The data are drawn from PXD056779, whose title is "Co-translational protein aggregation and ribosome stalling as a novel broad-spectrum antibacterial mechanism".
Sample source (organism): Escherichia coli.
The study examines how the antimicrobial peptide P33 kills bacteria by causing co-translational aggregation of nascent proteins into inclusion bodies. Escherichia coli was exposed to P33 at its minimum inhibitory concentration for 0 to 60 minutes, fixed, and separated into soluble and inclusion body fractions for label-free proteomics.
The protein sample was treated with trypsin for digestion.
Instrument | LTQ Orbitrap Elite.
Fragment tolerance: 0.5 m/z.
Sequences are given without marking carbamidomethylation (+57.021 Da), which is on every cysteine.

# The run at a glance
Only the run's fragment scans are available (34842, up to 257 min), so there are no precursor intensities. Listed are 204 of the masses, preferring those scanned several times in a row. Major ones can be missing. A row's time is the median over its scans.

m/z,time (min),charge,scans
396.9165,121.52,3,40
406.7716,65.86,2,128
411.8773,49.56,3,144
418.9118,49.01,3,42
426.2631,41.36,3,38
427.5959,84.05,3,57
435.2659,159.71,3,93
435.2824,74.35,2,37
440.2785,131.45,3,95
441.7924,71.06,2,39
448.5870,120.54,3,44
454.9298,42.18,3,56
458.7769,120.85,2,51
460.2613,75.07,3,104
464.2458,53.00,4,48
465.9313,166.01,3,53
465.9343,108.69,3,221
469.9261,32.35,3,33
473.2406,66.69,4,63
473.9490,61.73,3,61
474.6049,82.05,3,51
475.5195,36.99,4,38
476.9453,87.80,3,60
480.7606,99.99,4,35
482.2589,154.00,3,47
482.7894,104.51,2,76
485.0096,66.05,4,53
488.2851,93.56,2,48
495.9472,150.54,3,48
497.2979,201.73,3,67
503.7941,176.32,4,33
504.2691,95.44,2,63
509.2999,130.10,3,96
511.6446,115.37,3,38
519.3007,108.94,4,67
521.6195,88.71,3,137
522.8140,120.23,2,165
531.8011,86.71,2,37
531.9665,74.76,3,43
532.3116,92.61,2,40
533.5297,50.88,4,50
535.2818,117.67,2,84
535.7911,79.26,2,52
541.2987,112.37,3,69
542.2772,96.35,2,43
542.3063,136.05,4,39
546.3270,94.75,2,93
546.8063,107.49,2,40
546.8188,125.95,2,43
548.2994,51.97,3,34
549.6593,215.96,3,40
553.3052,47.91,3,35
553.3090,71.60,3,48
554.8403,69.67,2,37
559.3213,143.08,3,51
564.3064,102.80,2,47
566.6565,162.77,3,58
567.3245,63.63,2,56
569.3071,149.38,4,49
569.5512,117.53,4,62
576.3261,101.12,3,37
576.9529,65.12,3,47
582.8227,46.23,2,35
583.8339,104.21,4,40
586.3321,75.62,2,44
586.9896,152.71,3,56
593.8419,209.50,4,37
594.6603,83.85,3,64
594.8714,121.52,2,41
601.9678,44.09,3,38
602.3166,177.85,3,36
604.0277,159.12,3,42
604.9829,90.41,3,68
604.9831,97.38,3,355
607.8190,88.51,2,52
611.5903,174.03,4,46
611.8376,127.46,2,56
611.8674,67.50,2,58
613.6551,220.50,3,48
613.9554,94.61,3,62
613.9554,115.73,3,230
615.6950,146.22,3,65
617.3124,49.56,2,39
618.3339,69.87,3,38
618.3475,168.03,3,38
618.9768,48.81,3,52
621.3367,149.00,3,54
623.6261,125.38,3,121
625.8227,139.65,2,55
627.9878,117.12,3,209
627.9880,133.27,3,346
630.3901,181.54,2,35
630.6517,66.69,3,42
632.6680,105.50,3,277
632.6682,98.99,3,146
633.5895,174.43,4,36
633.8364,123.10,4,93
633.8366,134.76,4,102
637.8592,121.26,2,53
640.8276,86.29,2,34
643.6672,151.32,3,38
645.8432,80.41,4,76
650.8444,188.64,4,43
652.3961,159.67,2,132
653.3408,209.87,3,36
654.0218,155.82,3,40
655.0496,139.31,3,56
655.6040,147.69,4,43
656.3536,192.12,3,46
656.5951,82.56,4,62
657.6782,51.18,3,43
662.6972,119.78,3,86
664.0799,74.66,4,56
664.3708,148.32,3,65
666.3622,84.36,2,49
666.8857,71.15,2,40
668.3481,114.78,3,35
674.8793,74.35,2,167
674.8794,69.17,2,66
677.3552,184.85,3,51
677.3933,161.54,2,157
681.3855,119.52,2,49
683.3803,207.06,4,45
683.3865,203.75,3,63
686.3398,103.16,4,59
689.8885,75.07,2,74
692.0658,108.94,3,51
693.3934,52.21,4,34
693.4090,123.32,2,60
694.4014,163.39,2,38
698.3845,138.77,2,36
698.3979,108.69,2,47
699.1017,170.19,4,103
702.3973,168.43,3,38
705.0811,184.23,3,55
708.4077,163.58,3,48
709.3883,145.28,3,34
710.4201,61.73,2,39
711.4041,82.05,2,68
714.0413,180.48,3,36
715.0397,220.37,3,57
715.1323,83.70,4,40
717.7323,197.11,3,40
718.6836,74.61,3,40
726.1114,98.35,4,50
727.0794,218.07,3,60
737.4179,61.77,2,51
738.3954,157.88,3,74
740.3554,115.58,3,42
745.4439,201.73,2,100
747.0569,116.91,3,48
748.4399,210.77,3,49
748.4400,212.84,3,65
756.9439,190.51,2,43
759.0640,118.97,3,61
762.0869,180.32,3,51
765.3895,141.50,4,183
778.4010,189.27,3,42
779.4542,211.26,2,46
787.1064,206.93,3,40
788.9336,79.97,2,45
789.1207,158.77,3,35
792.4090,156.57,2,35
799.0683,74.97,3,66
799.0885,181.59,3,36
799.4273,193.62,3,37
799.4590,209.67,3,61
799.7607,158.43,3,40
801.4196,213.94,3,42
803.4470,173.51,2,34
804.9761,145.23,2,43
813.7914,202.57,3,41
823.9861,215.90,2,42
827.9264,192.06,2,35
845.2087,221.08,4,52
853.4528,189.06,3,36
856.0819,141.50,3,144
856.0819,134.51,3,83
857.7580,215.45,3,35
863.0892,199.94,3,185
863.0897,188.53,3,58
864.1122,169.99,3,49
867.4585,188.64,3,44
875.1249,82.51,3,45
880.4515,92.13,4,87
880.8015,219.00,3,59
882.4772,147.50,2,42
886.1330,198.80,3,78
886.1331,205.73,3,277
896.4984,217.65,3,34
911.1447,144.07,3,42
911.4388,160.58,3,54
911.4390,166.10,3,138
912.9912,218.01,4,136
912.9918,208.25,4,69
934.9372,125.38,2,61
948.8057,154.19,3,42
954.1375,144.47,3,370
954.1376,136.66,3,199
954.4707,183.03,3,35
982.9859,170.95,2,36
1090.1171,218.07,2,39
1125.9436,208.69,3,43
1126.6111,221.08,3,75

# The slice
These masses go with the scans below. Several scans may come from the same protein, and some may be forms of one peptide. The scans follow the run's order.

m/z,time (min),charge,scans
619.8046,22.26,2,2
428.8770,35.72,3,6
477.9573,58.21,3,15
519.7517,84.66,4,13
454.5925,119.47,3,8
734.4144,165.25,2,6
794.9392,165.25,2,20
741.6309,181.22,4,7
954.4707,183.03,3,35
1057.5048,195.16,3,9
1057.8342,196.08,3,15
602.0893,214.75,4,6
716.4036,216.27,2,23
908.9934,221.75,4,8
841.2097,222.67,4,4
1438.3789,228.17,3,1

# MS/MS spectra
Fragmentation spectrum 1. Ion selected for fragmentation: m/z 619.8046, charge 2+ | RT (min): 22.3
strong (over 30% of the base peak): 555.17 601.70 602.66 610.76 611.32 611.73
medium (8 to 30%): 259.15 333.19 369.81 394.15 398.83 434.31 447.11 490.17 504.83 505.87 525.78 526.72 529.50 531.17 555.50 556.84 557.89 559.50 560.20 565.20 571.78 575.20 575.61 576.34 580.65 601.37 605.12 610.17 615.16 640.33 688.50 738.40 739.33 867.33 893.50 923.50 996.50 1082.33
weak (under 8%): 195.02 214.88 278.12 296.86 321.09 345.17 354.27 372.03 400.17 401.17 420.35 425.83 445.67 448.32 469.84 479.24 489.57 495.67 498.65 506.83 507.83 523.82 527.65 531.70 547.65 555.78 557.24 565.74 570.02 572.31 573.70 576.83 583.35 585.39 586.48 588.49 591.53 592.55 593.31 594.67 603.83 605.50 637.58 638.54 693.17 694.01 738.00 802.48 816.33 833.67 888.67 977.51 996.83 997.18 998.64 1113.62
Putative IDs:
  ELEEYKNASR 99%
Fragment annotation: y3 333.19, y4 447.11, y5 575.20, y6 738.40, y6^2+ 369.81, y7 867.33, y7^2+ 434.31, y8 996.50, y9^2+ 555.17, b3 372.03, b8 977.51, y5-H2O 557.24, b3-H2O 354.27, prec-H2O^2+ 610.76

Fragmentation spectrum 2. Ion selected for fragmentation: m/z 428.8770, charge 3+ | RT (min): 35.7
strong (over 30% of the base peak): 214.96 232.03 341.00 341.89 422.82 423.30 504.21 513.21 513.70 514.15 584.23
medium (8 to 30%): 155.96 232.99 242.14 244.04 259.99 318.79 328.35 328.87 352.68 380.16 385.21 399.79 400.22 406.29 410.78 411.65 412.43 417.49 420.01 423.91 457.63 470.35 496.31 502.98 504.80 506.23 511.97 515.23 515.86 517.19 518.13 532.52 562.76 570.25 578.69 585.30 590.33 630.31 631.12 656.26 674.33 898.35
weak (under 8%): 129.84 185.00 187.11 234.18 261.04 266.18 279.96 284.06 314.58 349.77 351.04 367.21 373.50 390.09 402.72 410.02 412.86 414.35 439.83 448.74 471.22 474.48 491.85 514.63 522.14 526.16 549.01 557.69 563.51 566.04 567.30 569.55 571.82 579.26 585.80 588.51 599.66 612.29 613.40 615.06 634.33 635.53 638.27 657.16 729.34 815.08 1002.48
Putative IDs:
  CVEQLANWHK 99%
Fragment annotation: y2 284.06, y3 470.35, y4 584.23, y5^2+ 328.35, y7^2+ 448.74, y8^2+ 513.21, y9^2+ 562.76, b2 259.99, b4 517.19, b5 630.31, b9^2+ 570.25, b2-H2O 242.14, a2 232.03, prec-H2O^3+ 422.82, y4 iso1 585.30, b5 iso1 631.12

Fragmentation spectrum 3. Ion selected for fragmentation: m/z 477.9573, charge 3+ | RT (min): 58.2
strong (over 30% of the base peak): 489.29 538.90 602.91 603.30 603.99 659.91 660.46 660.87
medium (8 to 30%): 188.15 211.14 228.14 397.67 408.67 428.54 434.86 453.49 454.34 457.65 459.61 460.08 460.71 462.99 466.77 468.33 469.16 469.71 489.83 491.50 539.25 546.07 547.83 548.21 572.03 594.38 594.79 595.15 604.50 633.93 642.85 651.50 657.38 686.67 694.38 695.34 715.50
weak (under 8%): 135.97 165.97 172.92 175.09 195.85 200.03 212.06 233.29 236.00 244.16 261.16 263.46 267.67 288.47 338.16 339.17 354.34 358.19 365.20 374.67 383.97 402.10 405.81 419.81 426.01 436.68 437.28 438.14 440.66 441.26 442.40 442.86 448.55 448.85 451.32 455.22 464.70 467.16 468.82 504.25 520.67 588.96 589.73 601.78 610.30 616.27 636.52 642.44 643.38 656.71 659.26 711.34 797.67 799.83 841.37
Putative IDs:
  INQVYVVLKVEK 99%
Fragment annotation: y3^2+ 188.15, y6 715.50, y8^2+ 489.29, y9^2+ 538.90, y10^2+ 602.91, y11^2+ 659.91, b2 228.14, b7^2+ 408.67, b2-NH3 211.14

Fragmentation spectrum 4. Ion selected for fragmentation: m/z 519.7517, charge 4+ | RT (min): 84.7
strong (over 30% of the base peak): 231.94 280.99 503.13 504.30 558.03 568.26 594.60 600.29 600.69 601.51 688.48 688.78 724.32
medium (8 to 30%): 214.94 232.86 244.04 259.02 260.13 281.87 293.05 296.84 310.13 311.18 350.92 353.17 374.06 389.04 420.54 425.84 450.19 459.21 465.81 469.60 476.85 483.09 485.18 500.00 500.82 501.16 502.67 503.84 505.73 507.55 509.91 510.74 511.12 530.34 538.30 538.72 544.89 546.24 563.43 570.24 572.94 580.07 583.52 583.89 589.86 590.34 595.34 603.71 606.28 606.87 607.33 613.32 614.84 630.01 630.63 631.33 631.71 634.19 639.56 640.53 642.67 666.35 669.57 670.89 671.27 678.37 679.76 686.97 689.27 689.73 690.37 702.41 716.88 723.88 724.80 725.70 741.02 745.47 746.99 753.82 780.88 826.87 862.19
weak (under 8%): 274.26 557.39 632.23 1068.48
Putative IDs:
  CVEQLANWHKELEEYK 99%
Fragment annotation: y2 310.13, y4 568.26, y8^2+ 538.30, y9^2+ 631.33, y10^2+ 688.78, y11^2+ 724.32, b2 260.13, b3 389.04, y13-H2O^3+ 557.39, a2 231.94

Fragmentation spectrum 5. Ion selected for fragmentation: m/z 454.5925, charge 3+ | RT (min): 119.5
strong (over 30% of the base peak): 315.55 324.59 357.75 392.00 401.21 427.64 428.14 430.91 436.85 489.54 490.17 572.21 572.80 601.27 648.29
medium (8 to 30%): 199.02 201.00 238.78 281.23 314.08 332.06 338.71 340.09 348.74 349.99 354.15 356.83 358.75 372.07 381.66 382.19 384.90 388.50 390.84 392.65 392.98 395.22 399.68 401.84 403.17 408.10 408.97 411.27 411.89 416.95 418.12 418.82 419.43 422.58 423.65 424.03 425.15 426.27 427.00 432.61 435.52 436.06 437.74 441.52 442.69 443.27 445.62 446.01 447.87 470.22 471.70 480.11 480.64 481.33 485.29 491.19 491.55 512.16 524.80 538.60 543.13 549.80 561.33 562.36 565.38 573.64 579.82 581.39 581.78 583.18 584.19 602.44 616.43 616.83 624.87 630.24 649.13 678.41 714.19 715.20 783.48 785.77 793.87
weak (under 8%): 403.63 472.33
Putative IDs:
  ISVTSLISASAQGK 99%
Fragment annotation: y3 332.06, y4 403.17, y5 490.17, y6 561.33, y7 648.29, y7^2+ 324.59, y10^2+ 481.33, y12^2+ 581.39, y13^2+ 624.87, b6 601.27, b7^2+ 357.75, b9^2+ 436.85, b12^2+ 579.82, y3-H2O 314.08, b5-H2O 470.22, b9-H2O^2+ 427.64, b4 or b8^2+ 401.21, y5 iso1 491.19, y6 iso1 562.36, b6 iso1 602.44, y7 iso1 649.13

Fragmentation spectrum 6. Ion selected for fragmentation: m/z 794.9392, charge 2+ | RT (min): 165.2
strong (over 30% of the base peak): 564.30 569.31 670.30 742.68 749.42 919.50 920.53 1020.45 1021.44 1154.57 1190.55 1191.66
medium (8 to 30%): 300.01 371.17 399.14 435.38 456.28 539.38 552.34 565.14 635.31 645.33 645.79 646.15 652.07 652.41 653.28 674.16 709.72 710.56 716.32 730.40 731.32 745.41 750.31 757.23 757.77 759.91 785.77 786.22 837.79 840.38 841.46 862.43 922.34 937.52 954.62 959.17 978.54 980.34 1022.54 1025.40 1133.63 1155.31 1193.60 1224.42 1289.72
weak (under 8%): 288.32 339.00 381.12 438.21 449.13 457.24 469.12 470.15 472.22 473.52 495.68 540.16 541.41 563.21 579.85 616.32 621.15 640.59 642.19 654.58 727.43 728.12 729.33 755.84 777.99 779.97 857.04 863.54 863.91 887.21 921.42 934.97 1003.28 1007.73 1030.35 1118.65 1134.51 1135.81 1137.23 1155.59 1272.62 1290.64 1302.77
Putative IDs:
  VAEVGITGLNAEFLR 99%
Fragment annotation: y2 288.32, y3 435.38, y4 564.30, y5 635.31, y6 749.42, y7 862.43, y8 919.50, y9 1020.45, y10 1133.63, y11 1190.55, y12 1289.72, y12^2+ 645.33, y14^2+ 745.41, b3 300.01, b4 399.14, b5 456.28, b6 569.31, b7 670.30, b8 727.43, b9 840.38, b10 954.62, b11 1025.40, b12 1154.57, y6-H2O 731.32, y12-NH3 1272.62, b4-H2O 381.12, b5-H2O 438.21, b7-H2O 652.41, b10-NH3 937.52, a4 371.17, a6 541.41, prec-H2O^2+ 786.22, y4 iso1 565.14, y6 iso1 750.31, y7 iso1 863.54, y8 iso1 920.53, y9 iso1 1021.44, y10 iso1 1134.51, y12 iso1 1290.64

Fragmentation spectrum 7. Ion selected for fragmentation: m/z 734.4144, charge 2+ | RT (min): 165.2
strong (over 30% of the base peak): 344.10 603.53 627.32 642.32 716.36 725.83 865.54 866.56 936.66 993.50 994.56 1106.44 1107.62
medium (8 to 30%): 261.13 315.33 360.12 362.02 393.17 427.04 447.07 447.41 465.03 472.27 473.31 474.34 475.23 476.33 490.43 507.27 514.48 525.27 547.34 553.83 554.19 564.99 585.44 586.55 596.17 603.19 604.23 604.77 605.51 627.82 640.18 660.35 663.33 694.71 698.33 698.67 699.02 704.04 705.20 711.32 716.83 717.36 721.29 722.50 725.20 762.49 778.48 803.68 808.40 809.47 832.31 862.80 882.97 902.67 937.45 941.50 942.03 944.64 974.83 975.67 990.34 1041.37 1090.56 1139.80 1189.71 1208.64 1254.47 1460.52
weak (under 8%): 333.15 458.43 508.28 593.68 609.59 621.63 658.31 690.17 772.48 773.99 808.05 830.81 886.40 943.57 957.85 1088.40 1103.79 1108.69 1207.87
Putative IDs:
  ITFIGAGSTIFVKN 99%
Fragment annotation: y2 261.13, y3 360.12, y4 507.27, y6 721.29, y7 808.40, y8 865.54, y9 936.66, y10 993.50, y11 1106.44, y11^2+ 553.83, y12^2+ 627.32, b3 362.02, b4 475.23, b6 603.53, b7 660.35, b12 1207.87, y11-H2O 1088.40, b3-H2O 344.10, b6-H2O 585.44, b7-H2O 642.32, b10-H2O 943.57, b11-H2O 1090.56, b12-H2O 1189.71, a4 447.41, prec-H2O^2+ 725.83, b4 iso1 476.33, y4 iso1 508.28, y7 iso1 809.47, y8 iso1 866.56, y10 iso1 994.56, y11 iso1 1107.62

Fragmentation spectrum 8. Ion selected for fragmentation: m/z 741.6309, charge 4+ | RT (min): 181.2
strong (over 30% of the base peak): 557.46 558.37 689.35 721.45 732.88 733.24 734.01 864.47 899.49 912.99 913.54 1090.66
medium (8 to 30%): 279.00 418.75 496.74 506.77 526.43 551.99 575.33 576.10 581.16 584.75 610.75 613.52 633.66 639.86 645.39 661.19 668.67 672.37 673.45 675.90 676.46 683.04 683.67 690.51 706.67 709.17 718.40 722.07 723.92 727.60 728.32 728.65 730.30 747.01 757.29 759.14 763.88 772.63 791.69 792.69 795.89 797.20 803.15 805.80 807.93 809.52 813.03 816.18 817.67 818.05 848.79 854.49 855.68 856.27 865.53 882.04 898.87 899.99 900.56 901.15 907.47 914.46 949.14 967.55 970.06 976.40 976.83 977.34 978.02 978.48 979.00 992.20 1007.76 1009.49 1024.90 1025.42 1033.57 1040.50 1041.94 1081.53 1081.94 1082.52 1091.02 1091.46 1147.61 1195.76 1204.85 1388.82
Putative IDs:
  QVGLCHSVQGTAEELARDLNIDPATLR 99%
Fragment annotation: y5 557.46, y6 672.37, y8 899.49, y25^3+ 912.99, b9 1009.49, b15^2+ 805.80, b18^2+ 976.83, b19^3+ 689.35, b8-NH3 864.47, b8-NH3 iso1 865.53

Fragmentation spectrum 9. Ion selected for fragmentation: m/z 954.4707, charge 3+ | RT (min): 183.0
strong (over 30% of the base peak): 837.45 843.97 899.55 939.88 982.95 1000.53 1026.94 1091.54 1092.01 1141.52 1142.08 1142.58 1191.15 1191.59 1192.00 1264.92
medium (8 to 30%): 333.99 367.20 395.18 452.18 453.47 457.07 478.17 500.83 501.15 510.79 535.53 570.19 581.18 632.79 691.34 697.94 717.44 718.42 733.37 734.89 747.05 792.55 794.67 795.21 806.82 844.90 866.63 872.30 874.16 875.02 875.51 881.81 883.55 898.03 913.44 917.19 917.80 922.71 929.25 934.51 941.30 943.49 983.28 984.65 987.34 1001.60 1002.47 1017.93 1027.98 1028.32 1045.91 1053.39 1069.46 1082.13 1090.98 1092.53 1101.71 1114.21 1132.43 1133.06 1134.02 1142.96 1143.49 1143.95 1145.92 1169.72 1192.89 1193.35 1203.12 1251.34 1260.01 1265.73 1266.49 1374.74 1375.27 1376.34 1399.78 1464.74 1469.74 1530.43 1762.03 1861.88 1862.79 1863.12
Putative IDs:
  LGYFVTESSEHFAEYTPWFIKPGR 99%
Fragment annotation: y5 570.19, y6 717.44, y8 1000.53, y8^2+ 500.83, y9 1101.71, y12 1464.74, y12^2+ 733.37, y13^2+ 806.82, y14^2+ 875.02, y15^2+ 939.88, y16^2+ 982.95, y17^2+ 1026.94, y18^2+ 1090.98, y19^2+ 1141.52, y20^2+ 1191.15, y20^3+ 794.67, y22^3+ 898.03, y23^2+ 1374.74, b3 333.99, b9 984.65, b13^2+ 734.89, b16 1861.88, b20^2+ 1203.12, y21^2+ or y10 1264.92, y6 iso1 718.42, y8 iso1 1001.60, b16 iso1 1862.79

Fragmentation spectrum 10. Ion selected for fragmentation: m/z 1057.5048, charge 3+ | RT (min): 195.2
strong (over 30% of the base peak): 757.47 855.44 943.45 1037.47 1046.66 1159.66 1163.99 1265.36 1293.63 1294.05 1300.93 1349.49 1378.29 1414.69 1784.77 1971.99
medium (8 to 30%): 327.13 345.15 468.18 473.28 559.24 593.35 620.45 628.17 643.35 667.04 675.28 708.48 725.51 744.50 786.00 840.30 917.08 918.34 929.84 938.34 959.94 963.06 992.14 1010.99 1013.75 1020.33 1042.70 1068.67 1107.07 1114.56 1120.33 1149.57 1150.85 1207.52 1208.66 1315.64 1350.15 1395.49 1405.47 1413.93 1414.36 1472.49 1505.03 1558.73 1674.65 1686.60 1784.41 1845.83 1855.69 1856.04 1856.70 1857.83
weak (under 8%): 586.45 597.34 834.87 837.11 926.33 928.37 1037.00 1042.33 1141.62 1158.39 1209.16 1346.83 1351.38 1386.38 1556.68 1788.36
Putative IDs:
  NDGLIDNLPQGCCVEVACLVDANGIQPTK 90%
Fragment annotation: y3 345.15, y4 473.28, y5 586.45, y6 643.35, y7 757.47, y9 943.45, y12 1315.64, y21^2+ 1158.39, y25^2+ 1386.38, b6 628.17, b8 855.44, b14 1556.68, b16 1784.77, b17 1855.69, b20^2+ 1114.56, b22^2+ 1207.52, b25^2+ 1349.49, b26^2+ 1413.93, y3-H2O 327.13, y9-NH3 926.33, y19-H2O^2+ 1037.00, y21-H2O^2+ 1149.57

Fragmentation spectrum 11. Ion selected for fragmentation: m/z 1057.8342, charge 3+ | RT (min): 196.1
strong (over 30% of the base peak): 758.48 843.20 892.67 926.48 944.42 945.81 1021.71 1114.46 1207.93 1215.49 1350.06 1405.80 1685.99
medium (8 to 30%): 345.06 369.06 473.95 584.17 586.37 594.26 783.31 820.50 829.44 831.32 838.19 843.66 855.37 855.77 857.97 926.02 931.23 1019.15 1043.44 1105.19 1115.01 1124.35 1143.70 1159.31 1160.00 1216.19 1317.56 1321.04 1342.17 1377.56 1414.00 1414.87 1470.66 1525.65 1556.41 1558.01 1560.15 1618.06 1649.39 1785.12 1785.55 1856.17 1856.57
Compared with scan 10, the neutral mass is about 0.99 Da heavier. Shared peaks include that scan's b8, b14, b20^2+, b22^2+, b26^2+, y3 and y5.
Putative IDs:
  NDGLIDNLPQGCCVEVACLVDAN(deam)GIQPTK 85%
  anything else 15%
Fragment annotation: y3 345.06, y5 586.37, y7 758.48, y8 829.44, y9 944.42, y10 1043.44, y16^2+ 857.97, y21^2+ 1159.31, y22^2+ 1215.49, b8 855.37, b14 1556.41, b15^2+ 843.20, b16^2+ 892.67, b20^2+ 1114.46, b22^2+ 1207.93, b25^2+ 1350.06, b26^2+ 1414.00, y9-H2O 926.48, y24-H2O^2+ 1321.04, y25-H2O^2+ 1377.56

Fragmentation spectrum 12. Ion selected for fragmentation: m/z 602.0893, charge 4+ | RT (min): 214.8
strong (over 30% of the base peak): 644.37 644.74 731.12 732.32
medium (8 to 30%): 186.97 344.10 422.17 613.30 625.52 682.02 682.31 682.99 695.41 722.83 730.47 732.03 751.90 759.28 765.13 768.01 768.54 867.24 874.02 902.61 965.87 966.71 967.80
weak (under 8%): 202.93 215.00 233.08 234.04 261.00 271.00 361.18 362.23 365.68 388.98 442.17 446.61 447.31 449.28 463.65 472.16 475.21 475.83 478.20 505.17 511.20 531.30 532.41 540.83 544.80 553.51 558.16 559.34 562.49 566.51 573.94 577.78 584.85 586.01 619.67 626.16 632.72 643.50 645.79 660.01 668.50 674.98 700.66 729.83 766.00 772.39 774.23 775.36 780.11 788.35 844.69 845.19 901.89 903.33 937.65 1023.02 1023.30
Putative IDs:
  ITFIGAGSTIFVKNILGDVFHR 99%
Fragment annotation: y6 730.47, y7^2+ 422.17, y12^2+ 722.83, y17^2+ 937.65, y17^3+ 625.52, y18^3+ 644.74, y19^3+ 682.31, y20^3+ 731.12, y21^3+ 765.13, b2 215.00, b3 362.23, b4 475.21, b5 532.41, b13^2+ 668.50, b17^2+ 867.24, b3-H2O 344.10, y18^2+ or b19-NH3^2+ 965.87

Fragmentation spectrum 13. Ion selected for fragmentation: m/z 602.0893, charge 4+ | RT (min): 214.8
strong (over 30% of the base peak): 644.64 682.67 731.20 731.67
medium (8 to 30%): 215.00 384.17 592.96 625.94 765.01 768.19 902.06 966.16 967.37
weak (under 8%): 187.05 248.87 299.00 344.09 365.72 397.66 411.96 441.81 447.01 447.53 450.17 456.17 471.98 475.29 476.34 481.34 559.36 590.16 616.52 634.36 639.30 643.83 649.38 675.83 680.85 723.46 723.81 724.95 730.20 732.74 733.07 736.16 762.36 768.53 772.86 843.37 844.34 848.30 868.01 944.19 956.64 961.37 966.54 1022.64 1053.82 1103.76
The same precursor as scan 12 and at about the same time. Recurring here: that scan's b2, b4, y18^3+, y20^3+ and y21^3+.
Putative IDs:
  ITFIGAGSTIFVKNILGDVFHR 99%
Fragment annotation: y7 843.37, y8 956.64, y11^2+ 649.38, y16^2+ 902.06, y18^2+ 966.16, y18^3+ 644.64, y19^2+ 1022.64, y20^3+ 731.20, y21^3+ 765.01, b2 215.00, b4 475.29, b9 848.30, a2 187.05

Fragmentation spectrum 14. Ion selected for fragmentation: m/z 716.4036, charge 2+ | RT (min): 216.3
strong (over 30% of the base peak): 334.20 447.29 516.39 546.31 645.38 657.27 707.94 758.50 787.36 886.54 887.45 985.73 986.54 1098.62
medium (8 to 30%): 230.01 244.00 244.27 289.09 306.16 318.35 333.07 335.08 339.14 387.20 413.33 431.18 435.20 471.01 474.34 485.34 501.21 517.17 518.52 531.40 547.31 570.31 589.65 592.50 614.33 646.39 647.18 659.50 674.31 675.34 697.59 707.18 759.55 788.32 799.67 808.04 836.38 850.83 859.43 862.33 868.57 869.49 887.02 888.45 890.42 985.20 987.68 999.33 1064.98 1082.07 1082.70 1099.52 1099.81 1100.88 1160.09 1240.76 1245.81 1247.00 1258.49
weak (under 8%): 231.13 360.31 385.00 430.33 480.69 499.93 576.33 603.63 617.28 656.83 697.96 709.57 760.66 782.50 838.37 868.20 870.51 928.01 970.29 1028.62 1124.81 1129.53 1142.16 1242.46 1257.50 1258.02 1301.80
Putative IDs:
  WFLVQIEELVR 99%
Fragment annotation: y3 387.20, y4 516.39, y5 645.38, y6 758.50, y7 886.54, y8 985.73, y9 1098.62, y10 1245.81, b2 334.20, b3 447.29, b4 546.31, b5 674.31, b6 787.36, y7-H2O 868.57, b8-NH3 1028.62, b10-NH3 1240.76, a2 306.16, b4 iso1 547.31, y5 iso1 646.39, y6 iso1 759.55, b6 iso1 788.32, y9 iso1 1099.52, y10 iso1 1247.00

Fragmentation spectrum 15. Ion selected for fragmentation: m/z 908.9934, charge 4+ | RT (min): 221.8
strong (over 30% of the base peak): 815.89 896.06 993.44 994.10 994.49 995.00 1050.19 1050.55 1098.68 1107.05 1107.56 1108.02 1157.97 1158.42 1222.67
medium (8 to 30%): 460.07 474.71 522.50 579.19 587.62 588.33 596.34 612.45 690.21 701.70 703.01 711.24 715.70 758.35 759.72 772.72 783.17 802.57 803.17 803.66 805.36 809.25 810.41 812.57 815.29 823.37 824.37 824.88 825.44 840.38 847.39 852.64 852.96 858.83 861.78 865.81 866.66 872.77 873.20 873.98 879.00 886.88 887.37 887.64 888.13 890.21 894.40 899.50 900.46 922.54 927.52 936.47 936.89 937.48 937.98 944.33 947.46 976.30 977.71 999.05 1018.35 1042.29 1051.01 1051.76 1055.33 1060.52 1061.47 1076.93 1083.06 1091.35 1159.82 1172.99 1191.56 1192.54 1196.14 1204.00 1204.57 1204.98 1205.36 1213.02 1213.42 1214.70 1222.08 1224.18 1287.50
Putative IDs:
  VGTLPSHLAALMQTNINVQTLLTEAILTENRDR 90%
Fragment annotation: y16^2+ 936.47, y17^2+ 993.44, y18^2+ 1050.19, y19^2+ 1107.05, y20^2+ 1157.97, y22^2+ 1287.50, b8 805.36, b10 947.46, b11 1060.52, b12 1191.56, b11 iso1 1061.47

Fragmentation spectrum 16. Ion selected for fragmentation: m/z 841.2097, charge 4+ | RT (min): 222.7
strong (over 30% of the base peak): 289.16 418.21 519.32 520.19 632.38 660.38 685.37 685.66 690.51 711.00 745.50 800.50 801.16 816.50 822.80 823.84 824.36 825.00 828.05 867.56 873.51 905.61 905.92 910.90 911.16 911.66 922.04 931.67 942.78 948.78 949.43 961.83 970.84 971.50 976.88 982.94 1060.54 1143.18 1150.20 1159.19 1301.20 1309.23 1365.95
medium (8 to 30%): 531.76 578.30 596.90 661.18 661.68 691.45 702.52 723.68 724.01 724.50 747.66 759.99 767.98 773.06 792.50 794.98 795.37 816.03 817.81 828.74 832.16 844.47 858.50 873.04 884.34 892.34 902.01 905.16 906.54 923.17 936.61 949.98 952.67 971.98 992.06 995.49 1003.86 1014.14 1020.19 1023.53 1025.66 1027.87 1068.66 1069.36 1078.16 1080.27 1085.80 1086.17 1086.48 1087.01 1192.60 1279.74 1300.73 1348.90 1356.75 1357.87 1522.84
Relative to scan 15, this peptide measures about 271.13 Da lighter. Recurring here: scan 15's b11. Moved by the same mass, divided by the ion's charge: scan 15's y16^2+ to 801.16 (y14^2+ here), y19^2+ to 971.50 (y17^2+ here).
Putative IDs:
  VGTLPSHLAALMQTNINVQTLLTEAILTENR 99%
Fragment annotation: y2 289.16, y3 418.21, y4 519.32, y5 632.38, y6 745.50, y7 816.50, y14^2+ 801.16, y17^2+ 971.50, y19^2+ 1086.17, b11 1060.54, b13^2+ 660.38, b14^2+ 711.00, b15^2+ 767.98, b16^2+ 824.36, b25^2+ 1309.23, b26^2+ 1365.95, y12-NH3 or b26-H2O^2+ 1356.75, y4 iso1 520.19

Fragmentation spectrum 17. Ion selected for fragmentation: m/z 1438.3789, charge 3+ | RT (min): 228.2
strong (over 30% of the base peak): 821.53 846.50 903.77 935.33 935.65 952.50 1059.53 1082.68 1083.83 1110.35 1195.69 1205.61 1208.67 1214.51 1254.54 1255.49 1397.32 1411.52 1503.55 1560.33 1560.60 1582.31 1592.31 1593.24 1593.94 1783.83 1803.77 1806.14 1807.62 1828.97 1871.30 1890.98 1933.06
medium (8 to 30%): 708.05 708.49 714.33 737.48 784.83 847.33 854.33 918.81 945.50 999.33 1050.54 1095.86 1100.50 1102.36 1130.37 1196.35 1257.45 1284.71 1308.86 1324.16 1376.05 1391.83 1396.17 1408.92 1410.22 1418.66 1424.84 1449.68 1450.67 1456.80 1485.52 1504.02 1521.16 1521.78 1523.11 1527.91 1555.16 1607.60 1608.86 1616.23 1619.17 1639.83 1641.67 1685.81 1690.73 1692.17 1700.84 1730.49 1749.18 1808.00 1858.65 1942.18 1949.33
Putative IDs:
  LTEDETLEQAYDIFLELAADNLDPADVLLFNLQFEER 90%
Fragment annotation: y5 708.49, y6 821.53, y7 935.33, y8 1082.68, y9 1195.69, y10 1308.86, y12 1523.11, y13 1593.94, y14 1690.73, y15 1806.14, y15^2+ 903.77, y19^2+ 1110.35, y27^2+ 1592.31, y29^2+ 1692.17, b9 1059.53, b13 1521.78, b22^2+ 1254.54, b25^2+ 1396.17, b27^2+ 1503.55, b32^2+ 1803.77, b29-H2O^2+ 1607.60, b33-H2O^2+ 1858.65

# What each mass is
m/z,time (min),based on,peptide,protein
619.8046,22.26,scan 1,ELEEYKNASR,a variant or close relative of melA
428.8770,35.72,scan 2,CVEQLANWHK,melA
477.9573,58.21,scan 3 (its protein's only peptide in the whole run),INQVYVVLKVEK,hpf (rests on one peptide)
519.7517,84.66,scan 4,CVEQLANWHKELEEYK,melA
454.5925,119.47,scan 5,ISVTSLISASAQGK,usg
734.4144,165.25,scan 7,ITFIGAGSTIFVKN,melA
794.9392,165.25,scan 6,VAEVGITGLNAEFLR,carB
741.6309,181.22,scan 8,QVGLCHSVQGTAEELARDLNIDPATLR,melA
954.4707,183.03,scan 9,LGYFVTESSEHFAEYTPWFIKPGR,melA
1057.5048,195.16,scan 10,NDGLIDNLPQGCCVEVACLVDANGIQPTK,melA
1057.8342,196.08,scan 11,NDGLIDNLPQGCCVEVACLVDAN(deam)GIQPTK,melA
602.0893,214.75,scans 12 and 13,ITFIGAGSTIFVKNILGDVFHR,melA
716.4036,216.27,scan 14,WFLVQIEELVR,carB
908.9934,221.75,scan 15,VGTLPSHLAALMQTNINVQTLLTEAILTENRDR,melA
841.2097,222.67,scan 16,VGTLPSHLAALMQTNINVQTLLTEAILTENR,melA
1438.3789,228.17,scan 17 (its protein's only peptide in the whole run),LTEDETLEQAYDIFLELAADNLDPADVLLFNLQFEER,yciU (rests on one peptide)

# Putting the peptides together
- Scans 1, 2, 4, 7, 8, 9, 10, 11, 12, 13, 15 and 16: 10 peptides of Alpha-galactosidase (melA, P06720) or of its close relatives.
- Scans 6 and 14: 2 peptides of Carbamoyl phosphate synthase large chain (carB, P63737). These scans cover residues 461-471 and 476-490 of its 1073 residues.